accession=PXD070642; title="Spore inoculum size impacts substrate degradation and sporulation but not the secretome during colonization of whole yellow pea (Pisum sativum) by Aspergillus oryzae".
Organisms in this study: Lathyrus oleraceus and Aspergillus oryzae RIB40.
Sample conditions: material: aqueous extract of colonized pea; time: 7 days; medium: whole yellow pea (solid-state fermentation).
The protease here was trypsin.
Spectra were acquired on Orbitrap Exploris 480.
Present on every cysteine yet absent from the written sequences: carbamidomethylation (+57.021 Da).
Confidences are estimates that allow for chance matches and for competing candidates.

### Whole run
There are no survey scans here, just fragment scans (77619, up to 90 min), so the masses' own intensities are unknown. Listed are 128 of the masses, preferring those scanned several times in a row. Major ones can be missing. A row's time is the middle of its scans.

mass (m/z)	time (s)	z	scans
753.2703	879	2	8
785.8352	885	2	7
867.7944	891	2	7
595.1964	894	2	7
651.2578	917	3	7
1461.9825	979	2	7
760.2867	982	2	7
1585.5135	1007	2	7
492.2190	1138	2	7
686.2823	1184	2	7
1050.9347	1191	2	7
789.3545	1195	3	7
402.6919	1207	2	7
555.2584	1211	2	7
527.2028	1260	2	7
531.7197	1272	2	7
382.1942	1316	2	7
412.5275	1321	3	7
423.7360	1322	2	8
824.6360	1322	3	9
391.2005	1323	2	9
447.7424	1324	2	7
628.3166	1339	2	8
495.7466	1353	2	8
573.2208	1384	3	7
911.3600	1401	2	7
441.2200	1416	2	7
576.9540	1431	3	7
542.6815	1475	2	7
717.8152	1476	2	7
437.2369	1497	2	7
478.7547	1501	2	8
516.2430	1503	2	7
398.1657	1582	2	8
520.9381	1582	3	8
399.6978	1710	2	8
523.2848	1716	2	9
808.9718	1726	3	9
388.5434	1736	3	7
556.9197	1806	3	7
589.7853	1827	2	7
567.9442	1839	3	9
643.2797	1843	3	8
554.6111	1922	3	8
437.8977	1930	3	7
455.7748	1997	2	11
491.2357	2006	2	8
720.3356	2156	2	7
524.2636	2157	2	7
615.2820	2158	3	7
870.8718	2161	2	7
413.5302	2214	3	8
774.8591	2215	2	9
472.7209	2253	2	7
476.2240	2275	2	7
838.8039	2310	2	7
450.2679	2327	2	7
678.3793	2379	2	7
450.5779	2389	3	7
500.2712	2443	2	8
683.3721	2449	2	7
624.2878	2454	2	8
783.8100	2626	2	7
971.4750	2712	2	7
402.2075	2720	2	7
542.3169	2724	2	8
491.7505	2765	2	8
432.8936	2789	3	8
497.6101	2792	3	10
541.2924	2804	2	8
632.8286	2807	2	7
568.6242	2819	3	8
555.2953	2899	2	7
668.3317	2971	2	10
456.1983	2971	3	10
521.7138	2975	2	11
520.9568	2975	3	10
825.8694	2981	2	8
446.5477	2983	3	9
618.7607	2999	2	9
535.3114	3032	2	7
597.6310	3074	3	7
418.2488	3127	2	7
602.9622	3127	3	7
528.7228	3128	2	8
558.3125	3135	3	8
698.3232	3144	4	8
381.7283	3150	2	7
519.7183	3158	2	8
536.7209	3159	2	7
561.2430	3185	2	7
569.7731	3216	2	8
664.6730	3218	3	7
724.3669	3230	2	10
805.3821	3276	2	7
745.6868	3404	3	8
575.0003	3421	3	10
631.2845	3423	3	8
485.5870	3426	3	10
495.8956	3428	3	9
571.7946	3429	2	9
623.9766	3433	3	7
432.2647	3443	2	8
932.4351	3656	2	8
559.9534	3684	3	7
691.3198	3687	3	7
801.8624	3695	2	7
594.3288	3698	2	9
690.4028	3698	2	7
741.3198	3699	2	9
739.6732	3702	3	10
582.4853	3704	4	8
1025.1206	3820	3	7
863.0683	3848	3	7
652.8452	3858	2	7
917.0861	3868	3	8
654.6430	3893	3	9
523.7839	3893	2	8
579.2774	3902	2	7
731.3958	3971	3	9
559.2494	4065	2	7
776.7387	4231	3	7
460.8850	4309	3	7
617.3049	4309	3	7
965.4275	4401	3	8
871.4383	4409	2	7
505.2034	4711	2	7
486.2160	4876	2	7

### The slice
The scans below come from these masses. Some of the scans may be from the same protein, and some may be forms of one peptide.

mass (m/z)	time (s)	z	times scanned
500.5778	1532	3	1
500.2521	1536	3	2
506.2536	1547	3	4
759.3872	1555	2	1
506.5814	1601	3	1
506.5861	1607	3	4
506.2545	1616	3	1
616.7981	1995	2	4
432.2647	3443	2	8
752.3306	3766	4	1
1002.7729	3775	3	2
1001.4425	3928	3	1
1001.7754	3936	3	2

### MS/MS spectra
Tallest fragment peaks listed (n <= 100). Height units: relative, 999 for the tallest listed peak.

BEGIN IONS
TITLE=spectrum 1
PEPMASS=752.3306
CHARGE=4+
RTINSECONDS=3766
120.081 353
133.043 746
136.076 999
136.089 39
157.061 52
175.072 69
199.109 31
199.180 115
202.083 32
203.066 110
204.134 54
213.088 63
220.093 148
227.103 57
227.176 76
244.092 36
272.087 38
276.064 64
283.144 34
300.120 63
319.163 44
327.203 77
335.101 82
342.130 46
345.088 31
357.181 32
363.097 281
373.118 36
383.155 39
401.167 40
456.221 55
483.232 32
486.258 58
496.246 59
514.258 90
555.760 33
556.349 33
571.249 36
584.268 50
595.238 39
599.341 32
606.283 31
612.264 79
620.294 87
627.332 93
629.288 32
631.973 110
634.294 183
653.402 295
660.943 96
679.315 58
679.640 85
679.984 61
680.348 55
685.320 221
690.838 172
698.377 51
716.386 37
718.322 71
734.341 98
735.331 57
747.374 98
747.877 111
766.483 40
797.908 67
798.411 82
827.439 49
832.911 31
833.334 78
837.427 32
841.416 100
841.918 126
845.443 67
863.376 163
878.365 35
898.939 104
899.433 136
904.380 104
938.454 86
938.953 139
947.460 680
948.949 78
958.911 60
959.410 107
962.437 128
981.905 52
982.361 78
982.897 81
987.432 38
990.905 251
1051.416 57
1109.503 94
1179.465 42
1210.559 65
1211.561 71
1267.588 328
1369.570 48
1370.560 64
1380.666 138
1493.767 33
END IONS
Putative IDs:
* ILETGTTFYPEDNGVW(kyn)QM(ox)ADFDHDGK [more likely than not]
Assignments:
imm Y 136.08
imm F 120.08
y17^2+ 990.91
a2 199.18
y17-64^2+ 13C 959.41
y8 904.38
y17^3+ 660.94
internal-PEDNGV 612.26
y7 833.33
b2 227.18
y6 718.32
b8-18 845.44
y17-64^2+ 958.91
y9 1051.42
y4 456.22
y2 204.13
y17-18^2+ 981.91
b7-18 698.38
y11 1369.57
internal-PED 342.13
y3 319.16
y10 1179.47
b7 716.39
y5 571.25

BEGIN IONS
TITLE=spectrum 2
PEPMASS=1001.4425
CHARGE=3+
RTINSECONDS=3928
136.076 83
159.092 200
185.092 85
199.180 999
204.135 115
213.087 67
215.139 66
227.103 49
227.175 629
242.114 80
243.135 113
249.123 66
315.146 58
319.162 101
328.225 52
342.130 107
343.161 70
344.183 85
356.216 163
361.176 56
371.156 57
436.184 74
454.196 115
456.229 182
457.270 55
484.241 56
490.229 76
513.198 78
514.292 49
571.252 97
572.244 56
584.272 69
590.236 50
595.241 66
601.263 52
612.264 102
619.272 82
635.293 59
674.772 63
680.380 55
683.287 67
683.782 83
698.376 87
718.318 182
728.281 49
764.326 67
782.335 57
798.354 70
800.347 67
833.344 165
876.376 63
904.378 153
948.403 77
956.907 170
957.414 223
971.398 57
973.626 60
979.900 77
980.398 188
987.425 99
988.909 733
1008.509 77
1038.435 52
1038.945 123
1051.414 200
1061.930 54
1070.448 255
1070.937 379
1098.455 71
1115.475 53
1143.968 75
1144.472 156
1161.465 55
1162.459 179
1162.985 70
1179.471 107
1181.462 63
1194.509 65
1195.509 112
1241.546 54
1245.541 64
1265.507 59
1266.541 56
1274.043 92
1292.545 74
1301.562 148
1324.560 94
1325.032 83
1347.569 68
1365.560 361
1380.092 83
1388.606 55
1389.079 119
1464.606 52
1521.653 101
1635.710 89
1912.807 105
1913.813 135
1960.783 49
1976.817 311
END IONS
Putative IDs:
* ILETGTTFYPEDNGVWQM(ox)ADFDHDGK [almost certain]
Assignments:
a2 199.18
y17^2+ 988.91
b2 227.18
y11 1365.56
y17 1976.82
y18^2+ 1070.45
y17-64^2+ 13C 957.41
imm W 159.09
y9 1051.41
y17-17^2+ 980.40
y4 456.23
y6 718.32
y10-17 1162.46
y17-64^2+ 956.91
y7 833.34
b3 356.22
y19^2+ 13C 1144.47
y8 904.38
y11-64 1301.56
y17-64 13C 1913.81
y2 204.14
internal-LE 243.14
internal-PED 342.13
y10 1179.47
y17-64 1912.81
internal-PEDNGV 612.26
y3 319.16
y13 1521.65
y9-64 987.43
y5 571.25
y14 1635.71
b7-18 698.38
internal-LET 344.18
imm Y 136.08
internal-PEDNG 513.20
y17-18^2+ 979.90
b9-18 1008.51
y19^2+ 1143.97
y11^2+ 683.29
internal-LE-28 215.14
internal-TF 249.12
y20^2+ 1194.51
y11-17^2+ 674.77
internal-WQ 315.15
internal-TGTT 361.18
b4 457.27
y10-18 1161.47
y18-17^2+ 1061.93
y10-64 1115.48
y12 1464.61
a3 328.23
y10^2+ 590.24
internal-PE 227.10
b5 514.29

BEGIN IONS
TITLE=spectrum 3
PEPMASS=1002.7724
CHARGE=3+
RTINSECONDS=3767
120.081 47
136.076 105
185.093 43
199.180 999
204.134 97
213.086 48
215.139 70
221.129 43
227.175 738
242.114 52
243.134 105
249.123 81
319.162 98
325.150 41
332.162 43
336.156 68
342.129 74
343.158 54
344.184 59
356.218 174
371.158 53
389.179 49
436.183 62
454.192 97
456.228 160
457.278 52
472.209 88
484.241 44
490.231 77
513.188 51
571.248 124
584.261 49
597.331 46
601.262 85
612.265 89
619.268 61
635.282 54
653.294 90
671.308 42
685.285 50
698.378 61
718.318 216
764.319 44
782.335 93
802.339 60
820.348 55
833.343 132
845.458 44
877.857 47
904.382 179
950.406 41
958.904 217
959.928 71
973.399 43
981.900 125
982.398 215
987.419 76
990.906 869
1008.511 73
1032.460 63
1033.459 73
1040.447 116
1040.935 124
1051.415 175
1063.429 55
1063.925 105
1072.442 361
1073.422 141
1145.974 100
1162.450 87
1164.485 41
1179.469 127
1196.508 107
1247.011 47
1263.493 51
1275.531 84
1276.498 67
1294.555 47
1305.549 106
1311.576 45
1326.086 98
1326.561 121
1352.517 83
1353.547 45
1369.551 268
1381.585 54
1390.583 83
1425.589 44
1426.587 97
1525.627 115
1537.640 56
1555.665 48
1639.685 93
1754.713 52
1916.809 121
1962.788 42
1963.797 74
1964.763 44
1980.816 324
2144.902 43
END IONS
Compared with scan 2, this peptide measures about 3.99 Da heavier. Recurring here: that scan's y2, y3, y5, y6, y7, y8, y9 and y10. Shifted by that mass, divided by the ion's charge: scan 2's y11 to 1369.55, y11^2+ to 685.29, y13 to 1525.63, y14 to 1639.69, y17 to 1980.82.
Putative IDs:
* ILETGTTFYPEDNGVW(kyn)QM(ox)ADFDHDGK [highly likely]
Assignments:
a2 199.18
y17^2+ 990.91
b2 227.18
y18^2+ 1072.44
y17 1980.82
y11 1369.55
y17-64^2+ 958.90
y6 718.32
y17-17^2+ 982.40
y8 904.38
y9 1051.42
b3 356.22
y7 833.34
y10 1179.47
y17-18^2+ 981.90
y5 571.25
y17-64 1916.81
y18-64^2+ 1040.45
y13 1525.63
y20^2+ 1196.51
y11-64 1305.55
imm Y 136.08
y18-17^2+ 1063.93
internal-LE 243.13
y19^2+ 1145.97
y3 319.16
y2 204.13
y14 1639.69
internal-PEDNGV 612.27
y10-17 1162.45
y22^2+ 1275.53
y11-17 1352.52
y24^2+ 1390.58
internal-TF 249.12
y9-64 987.42
internal-PED 342.13
y17-17 1963.80
b9-18 1008.51
internal-LE-28 215.14
b7-18 698.38
internal-LET 344.18
y18-18^2+ 1063.43
y14^2+ 820.35
y24-18^2+ 1381.59
y15 1754.71
y11^2+ 685.29
y15^2+ 877.86
y21^2+ 1247.01
imm F 120.08
b6-18 597.33
internal-TF-28 221.13
y17-18 1962.79

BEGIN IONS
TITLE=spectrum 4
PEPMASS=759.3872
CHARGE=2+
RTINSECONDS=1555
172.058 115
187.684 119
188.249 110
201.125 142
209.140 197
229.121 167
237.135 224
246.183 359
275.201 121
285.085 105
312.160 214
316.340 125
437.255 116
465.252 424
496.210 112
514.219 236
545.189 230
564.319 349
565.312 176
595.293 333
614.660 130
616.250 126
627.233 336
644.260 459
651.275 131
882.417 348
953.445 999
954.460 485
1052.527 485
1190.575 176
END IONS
Putative IDs:
* VEVHVASGASNYQR picked at isotope +1 [highly likely]
Assignments:
y9 953.45
y10 1052.53
b4 465.25
b5 564.32
y8 882.42
y11^2+ 595.29
internal-VH 237.14
internal-VH-28 209.14
b2 229.12
a2 201.13
a4 437.26

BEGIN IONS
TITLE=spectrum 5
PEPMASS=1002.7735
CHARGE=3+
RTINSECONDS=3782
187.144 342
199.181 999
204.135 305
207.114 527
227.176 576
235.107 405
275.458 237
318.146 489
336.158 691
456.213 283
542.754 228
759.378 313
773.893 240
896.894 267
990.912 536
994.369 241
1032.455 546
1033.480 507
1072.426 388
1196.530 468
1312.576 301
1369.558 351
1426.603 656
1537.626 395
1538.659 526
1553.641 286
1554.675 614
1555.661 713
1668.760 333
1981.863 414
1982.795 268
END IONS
Putative IDs:
* ILETGTTFYPEDNGVW(kyn)QM(ox)ADFDHDGK [less likely]
Assignments:
a2 199.18
b2 227.18
y17^2+ 990.91
y18^2+ 1072.43
y11 1369.56
y2 204.14
y4 456.21

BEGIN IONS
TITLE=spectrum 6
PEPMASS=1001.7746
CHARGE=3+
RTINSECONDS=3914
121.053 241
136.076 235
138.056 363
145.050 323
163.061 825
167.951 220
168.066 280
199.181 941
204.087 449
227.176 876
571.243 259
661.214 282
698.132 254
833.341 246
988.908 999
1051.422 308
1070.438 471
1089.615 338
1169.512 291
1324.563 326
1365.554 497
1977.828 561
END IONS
Putative IDs:
* ILETGTTFYPEDNGVWQM(ox)ADFDHDGK picked at isotope +1 [highly likely]
Assignments:
y17^2+ 988.91
a2 199.18
b2 227.18
y11 1365.55
y18^2+ 1070.44
y9 1051.42
y5 571.24
y7 833.34
imm Y 136.08

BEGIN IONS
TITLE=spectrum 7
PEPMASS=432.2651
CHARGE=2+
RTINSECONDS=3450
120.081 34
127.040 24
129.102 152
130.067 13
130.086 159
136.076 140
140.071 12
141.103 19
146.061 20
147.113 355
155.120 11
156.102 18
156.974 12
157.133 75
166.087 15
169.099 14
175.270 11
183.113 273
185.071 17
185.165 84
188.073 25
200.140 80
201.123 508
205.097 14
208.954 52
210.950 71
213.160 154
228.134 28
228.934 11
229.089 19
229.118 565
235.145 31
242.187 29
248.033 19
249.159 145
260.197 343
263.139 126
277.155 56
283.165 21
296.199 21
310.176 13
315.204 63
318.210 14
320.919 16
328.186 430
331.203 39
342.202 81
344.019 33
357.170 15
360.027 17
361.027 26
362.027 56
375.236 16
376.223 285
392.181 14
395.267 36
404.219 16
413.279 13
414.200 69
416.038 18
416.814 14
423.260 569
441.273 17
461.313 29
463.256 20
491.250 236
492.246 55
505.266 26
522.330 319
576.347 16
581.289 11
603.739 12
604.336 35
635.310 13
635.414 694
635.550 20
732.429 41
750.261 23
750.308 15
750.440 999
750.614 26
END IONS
Putative IDs:
* LDLVYIK [almost certain]
Assignments:
y6 750.44
y5 635.41
y3 423.26
b2 229.12
a2 201.12
internal-DLV 328.19
y1 147.11
y2 260.20
y4 522.33
internal-LVY 376.22
internal-DLVY 491.25
y1-17 130.09
internal-LV 213.16
y1-18 129.10
internal-YI-28 249.16
imm Y 136.08
internal-VY 263.14
internal-LV-28 185.17
b3 342.20
internal-YI 277.16
y6-18 732.43
b5 604.34
internal-VY-28 235.15
y2-18 242.19
b4 441.27
y5^2+ 318.21
a4 413.28

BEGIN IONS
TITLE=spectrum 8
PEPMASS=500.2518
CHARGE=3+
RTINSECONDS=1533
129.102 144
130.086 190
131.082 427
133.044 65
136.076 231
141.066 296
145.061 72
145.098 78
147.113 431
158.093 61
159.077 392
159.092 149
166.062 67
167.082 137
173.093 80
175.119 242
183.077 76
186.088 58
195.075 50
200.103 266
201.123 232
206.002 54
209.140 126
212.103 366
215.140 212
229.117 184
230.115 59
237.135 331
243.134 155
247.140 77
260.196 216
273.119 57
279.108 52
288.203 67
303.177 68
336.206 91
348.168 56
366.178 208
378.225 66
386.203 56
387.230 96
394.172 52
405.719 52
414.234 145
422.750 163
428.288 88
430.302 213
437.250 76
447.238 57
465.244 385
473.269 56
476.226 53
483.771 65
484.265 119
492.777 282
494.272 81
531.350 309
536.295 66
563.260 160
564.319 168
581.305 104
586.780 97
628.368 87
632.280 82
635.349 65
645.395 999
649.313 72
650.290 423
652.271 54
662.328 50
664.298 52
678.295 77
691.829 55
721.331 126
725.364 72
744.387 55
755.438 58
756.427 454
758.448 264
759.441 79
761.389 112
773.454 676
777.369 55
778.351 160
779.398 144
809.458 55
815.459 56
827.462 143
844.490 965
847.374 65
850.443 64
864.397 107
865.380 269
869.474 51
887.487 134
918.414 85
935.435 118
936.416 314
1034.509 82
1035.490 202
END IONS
Putative IDs:
* VEVHVASGAS(-h2o)NYQR [highly likely]
Assignments:
b4 465.24
y1 175.12
a2 201.12
imm Y 136.08
b2 229.12
b5 564.32
y4-17 563.26
b8 779.40
y9 935.44
b8-18 761.39
y8 864.40
y9-17 918.41
y5-17 632.28
y10 1034.51
a4 437.25
y5 649.31
y2 303.18
b6 635.35
y8-17 847.37
b9 850.44
y1-17 158.09
b4-18 447.24
y7 777.37
y13-17^2+ 691.83

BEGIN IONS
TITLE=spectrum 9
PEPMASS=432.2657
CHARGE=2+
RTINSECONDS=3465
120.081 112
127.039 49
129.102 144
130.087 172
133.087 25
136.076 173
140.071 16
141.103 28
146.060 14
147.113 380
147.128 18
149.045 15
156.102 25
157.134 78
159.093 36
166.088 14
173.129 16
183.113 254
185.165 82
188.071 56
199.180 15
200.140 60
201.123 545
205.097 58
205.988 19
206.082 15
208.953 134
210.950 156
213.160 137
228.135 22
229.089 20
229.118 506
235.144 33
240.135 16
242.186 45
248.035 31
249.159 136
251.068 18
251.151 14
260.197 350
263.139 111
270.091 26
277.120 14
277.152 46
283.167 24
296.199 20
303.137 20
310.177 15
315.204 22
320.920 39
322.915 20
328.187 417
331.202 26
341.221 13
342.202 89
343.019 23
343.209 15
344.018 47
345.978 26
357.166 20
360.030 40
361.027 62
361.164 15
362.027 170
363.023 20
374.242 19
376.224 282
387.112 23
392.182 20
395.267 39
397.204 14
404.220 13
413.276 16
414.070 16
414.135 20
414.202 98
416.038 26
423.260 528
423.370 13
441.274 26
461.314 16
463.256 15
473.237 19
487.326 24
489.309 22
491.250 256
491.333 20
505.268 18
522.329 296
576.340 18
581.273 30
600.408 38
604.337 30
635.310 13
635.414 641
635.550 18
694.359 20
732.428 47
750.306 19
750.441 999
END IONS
Same precursor as scan 7 and at about the same time. Shared peaks include that scan's b4, b5, y1, y2, y3, y4, y5 and y6.
Putative IDs:
* LDLVYIK [almost certain]
Assignments:
y6 750.44
y5 635.41
a2 201.12
y3 423.26
b2 229.12
internal-DLV 328.19
y1 147.11
y2 260.20
y4 522.33
internal-LVY 376.22
internal-DLVY 491.25
imm Y 136.08
y1-17 130.09
y1-18 129.10
internal-LV 213.16
internal-VY 263.14
b3 342.20
internal-LV-28 185.17
y6-18 732.43
y2-18 242.19
internal-VY-28 235.14
b5 604.34
b4 441.27
internal-LVYI 489.31
a5 576.34
a4 413.28

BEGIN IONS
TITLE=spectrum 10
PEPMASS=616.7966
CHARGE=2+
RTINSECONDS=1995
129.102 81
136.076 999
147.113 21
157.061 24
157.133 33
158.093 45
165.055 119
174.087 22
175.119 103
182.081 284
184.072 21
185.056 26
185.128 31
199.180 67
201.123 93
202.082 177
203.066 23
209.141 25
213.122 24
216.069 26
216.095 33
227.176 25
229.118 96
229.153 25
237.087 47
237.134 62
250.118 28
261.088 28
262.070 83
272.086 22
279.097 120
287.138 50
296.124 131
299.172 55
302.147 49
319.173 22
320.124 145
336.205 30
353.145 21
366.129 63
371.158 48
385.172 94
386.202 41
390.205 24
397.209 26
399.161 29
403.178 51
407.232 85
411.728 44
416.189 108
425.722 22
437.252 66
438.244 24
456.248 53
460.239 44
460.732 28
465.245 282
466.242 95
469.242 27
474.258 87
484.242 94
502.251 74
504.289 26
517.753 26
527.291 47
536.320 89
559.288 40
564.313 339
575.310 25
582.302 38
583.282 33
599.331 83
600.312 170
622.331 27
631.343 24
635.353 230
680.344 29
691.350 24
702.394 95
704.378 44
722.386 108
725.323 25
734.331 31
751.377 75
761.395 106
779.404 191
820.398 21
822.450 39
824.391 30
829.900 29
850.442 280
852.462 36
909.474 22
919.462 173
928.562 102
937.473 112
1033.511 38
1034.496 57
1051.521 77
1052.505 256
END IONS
Compared with scan 8, the neutral mass is about 266.15 Da lighter. The peaks in common include scan 8's b2, b4, b5, b6, b8 and b9.
Putative IDs:
* VEVHVASGASNY [almost certain]
Assignments:
imm Y 136.08
b5 564.31
y1 182.08
b4 465.25
b9 850.44
b6 635.35
b8 779.40
internal-SN 202.08
b10-18 919.46
y2 296.12
y2-17 279.10
b10 937.47
b7 722.39
b8-18 761.40
b2 229.12
a2 201.12
a5 536.32
b11 1051.52
a4 437.25
y3-17 366.13
internal-VH 237.13
b11-17 1034.50
b10-18^2+ 460.24
b7-18 704.38
a9 822.45
b11-18 1033.51
internal-VHV 336.21
b10^2+ 469.24
b11-17^2+ 517.75
internal-VH-28 209.14
b8^2+ 390.21
internal-SN-28 174.09
a10 909.47
b9^2+ 425.72
internal-SN-18 184.07

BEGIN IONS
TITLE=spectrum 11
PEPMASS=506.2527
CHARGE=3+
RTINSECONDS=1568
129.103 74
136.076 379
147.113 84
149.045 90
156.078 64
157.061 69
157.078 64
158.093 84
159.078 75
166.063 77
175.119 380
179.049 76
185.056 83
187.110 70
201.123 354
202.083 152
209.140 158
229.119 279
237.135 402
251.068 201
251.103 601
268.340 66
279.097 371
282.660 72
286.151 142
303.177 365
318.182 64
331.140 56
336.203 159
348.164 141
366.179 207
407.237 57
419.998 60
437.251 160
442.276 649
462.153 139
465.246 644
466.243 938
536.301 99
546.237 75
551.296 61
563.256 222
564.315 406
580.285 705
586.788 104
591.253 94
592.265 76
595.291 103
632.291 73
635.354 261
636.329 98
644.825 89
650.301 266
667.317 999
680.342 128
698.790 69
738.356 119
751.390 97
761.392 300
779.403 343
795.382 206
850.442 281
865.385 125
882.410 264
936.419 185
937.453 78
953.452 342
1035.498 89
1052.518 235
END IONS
Against scan 8, this peptide measures about 18.00 Da heavier. Shared peaks include scan 8's b2, b4, b5, b6, b8, b9, y1 and y2. Moved by the same mass: scan 8's y5 to 667.32, y7 to 795.38, y8 to 882.41, y9 to 953.45, y10 to 1052.52.
Putative IDs:
* VEVHVASGASNYQR [almost certain]
Assignments:
y5 667.32
y3 466.24
y4 580.29
b4 465.25
b5 564.32
internal-VH 237.14
y1 175.12
imm Y 136.08
y2 303.18
a2 201.12
b8 779.40
y9 953.45
b8-18 761.39
b9 850.44
b2 229.12
y8 882.41
b6 635.35
y10 1052.52
y4-17 563.26
internal-EVH 366.18
y7 795.38
y9-17 936.42
a4 437.25
internal-VHV 336.20
internal-VH-28 209.14
internal-SN 202.08
y2-17 286.15
y8-17 865.39
y6 738.36
y11^2+ 595.29
y10-17 1035.50
y12^2+ 644.83
y1-17 158.09
internal-AS 159.08
b5^2+ 282.66
b6^2+ 318.18

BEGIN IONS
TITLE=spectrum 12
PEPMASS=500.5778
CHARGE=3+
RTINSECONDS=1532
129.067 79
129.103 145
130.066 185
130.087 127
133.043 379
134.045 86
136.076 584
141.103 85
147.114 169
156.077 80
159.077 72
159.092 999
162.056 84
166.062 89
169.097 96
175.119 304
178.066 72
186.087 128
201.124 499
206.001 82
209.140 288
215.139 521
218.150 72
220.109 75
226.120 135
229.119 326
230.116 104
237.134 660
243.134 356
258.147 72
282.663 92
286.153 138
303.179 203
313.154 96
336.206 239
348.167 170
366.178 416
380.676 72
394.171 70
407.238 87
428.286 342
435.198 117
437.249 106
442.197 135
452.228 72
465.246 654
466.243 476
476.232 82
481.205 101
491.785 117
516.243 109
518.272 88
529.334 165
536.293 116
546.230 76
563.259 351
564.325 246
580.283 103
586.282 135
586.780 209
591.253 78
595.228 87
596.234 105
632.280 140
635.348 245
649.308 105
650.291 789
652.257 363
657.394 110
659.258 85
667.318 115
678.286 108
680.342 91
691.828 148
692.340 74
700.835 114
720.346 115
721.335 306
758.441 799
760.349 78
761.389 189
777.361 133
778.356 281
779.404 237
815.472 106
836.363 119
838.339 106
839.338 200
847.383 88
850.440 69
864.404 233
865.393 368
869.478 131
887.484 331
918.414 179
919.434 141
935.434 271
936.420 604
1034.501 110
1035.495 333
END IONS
Relative to scan 11, the neutral mass is about 17.02 Da lighter. The peaks in common include scan 11's b5, b5^2+, b6, b8, b9, y1, y2 and y3. Shifted by that mass: scan 11's y4 to 563.26, y5 to 650.29, y6 to 721.34, y7 to 778.36, y8 to 865.39.
Putative IDs:
* VEVHVASGASN(-nh3)YQR [more likely than not]
Assignments:
y5 650.29
internal-VH 237.13
b4 465.25
y9 936.42
imm Y 136.08
a2 201.12
y3 466.24
internal-EVH 366.18
y8 865.39
y4 563.26
y10 1035.50
b2 229.12
y6 721.34
y1 175.12
internal-VH-28 209.14
y7 778.36
b5 564.33
b6 635.35
internal-VHV 336.21
b8 779.40
y11^2+ 586.78
y2 303.18
b8-18 761.39
y9-18 918.41
internal-EVH-18 348.17
y13-18^2+ 691.83
y5-18 632.28
y2-17 286.15
y13^2+ 700.84
b11 1034.50
a4 437.25
b5^2+ 282.66
y8-18 847.38
internal-GA 129.07
y7-18 760.35
y4-17 546.23
internal-AS 159.08
y7-18^2+ 380.68
internal-VAS 258.15
b9 850.44

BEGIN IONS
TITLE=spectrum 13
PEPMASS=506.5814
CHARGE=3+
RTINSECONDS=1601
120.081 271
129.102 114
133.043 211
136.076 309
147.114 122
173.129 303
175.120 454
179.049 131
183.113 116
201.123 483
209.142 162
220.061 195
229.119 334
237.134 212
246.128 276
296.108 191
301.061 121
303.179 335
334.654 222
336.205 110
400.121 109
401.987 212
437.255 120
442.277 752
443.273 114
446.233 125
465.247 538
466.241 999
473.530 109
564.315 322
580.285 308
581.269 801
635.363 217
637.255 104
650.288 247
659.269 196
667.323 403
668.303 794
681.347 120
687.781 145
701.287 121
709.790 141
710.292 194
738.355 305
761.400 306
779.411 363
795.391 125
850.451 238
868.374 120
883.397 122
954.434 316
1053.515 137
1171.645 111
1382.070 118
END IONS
Relative to scan 11, the neutral mass is about 0.99 Da heavier. Recurring here: that scan's b4, b5, b6, b8, b9, y1, y2 and y3. Moved by the same mass: scan 11's y4 to 581.27, y5 to 668.30, y8 to 883.40, y9 to 954.43, y10 to 1053.52.
Putative IDs:
* VEVHVASGASN(deam)YQR [highly likely]
Assignments:
y3 466.24
y4 581.27
y5 668.30
b4 465.25
a2 201.12
y1 175.12
b8 779.41
y2 303.18
b2 229.12
b5 564.32
y9 954.43
imm Y 136.08
b8-18 761.40
y5-18 650.29
b9 850.45
y5^2+ 334.65
b6 635.36
internal-VH 237.13
internal-VH-28 209.14
y10 1053.52
y8 883.40
a4 437.26
internal-VHV 336.21

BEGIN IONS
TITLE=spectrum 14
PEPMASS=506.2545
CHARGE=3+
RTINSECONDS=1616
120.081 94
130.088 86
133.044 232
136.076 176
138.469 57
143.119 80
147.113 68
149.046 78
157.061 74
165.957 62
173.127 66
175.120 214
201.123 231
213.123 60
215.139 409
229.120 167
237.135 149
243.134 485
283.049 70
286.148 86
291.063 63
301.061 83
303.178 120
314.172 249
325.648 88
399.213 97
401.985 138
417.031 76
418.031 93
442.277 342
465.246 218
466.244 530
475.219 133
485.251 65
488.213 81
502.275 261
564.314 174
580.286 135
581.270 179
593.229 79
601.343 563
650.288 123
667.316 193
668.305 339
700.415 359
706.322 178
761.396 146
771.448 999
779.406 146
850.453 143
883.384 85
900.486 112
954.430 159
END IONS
The same precursor as scan 11. The peaks in common include that scan's b5, b8, b9, y1, y2, y3, y4 and y5.
Putative IDs:
* VEVHVASGASNYQR [almost certain]
Assignments:
y3 466.24
a2 201.12
b4 465.25
y1 175.12
y5 667.32
imm Y 136.08
b5 564.31
b2 229.12
b8-18 761.40
b8 779.41
b9 850.45
y4 580.29
y5-17 650.29
y2 303.18
y5-17^2+ 325.65
y2-17 286.15

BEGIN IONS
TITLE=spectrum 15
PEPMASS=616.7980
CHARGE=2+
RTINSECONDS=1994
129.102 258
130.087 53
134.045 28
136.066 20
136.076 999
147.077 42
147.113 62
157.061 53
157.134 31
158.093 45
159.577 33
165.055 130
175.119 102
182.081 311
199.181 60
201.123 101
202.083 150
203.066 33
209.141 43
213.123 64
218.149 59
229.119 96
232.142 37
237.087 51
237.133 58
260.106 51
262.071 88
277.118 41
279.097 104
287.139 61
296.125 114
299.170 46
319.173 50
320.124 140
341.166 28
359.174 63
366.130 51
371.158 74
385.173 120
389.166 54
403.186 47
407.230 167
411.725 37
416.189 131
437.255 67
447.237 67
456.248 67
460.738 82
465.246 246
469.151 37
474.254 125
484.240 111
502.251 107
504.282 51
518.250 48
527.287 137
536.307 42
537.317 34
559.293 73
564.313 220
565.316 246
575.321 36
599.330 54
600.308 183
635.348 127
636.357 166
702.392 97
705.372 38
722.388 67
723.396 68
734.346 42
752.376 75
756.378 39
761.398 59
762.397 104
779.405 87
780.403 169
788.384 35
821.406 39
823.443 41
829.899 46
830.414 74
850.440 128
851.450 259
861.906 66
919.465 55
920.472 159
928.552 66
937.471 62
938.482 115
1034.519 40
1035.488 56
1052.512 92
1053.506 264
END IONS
Same precursor as scan 10 and at about the same time. The peaks in common include scan 10's b5, b6, b7, b8, b9, b10, y1 and y2.
Putative IDs:
* VEVHVASGASNY [almost certain]
Assignments:
imm Y 136.08
y1 182.08
b4 465.25
b5 564.31
b9 850.44
b6 635.35
y2 296.13
y2-17 279.10
a2 201.12
b2 229.12
b8 779.41
b7 722.39
b4-18 447.24
b10 937.47
b8-18 761.40
b10-18 919.47
y3-17 366.13

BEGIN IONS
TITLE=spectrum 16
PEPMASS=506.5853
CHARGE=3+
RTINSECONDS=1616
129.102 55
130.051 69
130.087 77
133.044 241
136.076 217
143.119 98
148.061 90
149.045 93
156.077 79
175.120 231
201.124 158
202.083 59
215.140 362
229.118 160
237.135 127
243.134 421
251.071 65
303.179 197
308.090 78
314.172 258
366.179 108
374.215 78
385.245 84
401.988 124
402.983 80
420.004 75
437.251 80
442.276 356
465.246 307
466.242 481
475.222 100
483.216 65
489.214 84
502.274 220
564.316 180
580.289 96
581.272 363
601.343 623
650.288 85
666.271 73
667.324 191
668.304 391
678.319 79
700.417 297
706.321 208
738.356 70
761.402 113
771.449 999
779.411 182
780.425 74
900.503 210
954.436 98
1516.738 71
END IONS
Same precursor as scan 13 and at about the same time. Recurring here: that scan's b5, b8, y1, y2, y3, y4, y5 and y9.
Putative IDs:
* VEVHVASGASN(deam)YQR [more likely than not]
* VEVHVASGASNYQR picked at isotope +1 [less likely]
The 1 Da shift has two readings: isotope or deamidation.
Assignments (best match):
y3 466.24
y5 668.30
y4 581.27
b4 465.25
y1 175.12
imm Y 136.08
y2 303.18
b8 779.41
b5 564.32
b2 229.12
a2 201.12
b8-18 761.40
internal-EVH 366.18
y9 954.44
y5-18 650.29
a4 437.25

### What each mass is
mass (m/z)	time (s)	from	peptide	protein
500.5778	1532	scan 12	VEVHVASGASN(-nh3)YQR (uncertain)	DNA, SC003 (Q2UK66), if the peptide is right
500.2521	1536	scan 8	VEVHVASGAS(-h2o)NYQR	DNA, SC003 (Q2UK66)
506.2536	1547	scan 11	VEVHVASGASNYQR	DNA, SC003 (Q2UK66)
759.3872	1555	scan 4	VEVHVASGASNYQR picked at isotope +1	DNA, SC003 (Q2UK66)
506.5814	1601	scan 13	VEVHVASGASN(deam)YQR	DNA, SC003 (Q2UK66)
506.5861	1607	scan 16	VEVHVASGASN(deam)YQR (uncertain)	DNA, SC003 (Q2UK66)
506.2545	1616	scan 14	VEVHVASGASNYQR	DNA, SC003 (Q2UK66)
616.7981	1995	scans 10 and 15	VEVHVASGASNY	DNA, SC003 (Q2UK66)
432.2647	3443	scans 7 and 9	LDLVYIK	DNA, SC003 (Q2UK66)
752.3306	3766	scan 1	ILETGTTFYPEDNGVW(kyn)QM(ox)ADFDHDGK (uncertain)	DNA, SC003 (Q2UK66), if the peptide is right
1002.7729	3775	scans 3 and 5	ILETGTTFYPEDNGVW(kyn)QM(ox)ADFDHDGK	DNA, SC003 (Q2UK66)
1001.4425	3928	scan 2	ILETGTTFYPEDNGVWQM(ox)ADFDHDGK	DNA, SC003 (Q2UK66)
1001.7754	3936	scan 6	ILETGTTFYPEDNGVWQM(ox)ADFDHDGK picked at isotope +1	DNA, SC003 (Q2UK66)

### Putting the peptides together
- Scans 2, 3, 4, 6, 7, 8, 9, 10, 11, 13, 14, 15 and 16: 4 peptides of DNA, SC003 (AO090003000935, Q2UK66). These scans cover residues 146-178 and 187-200 of its 308 residues. Scans 1, 5 and 12 may belong here too.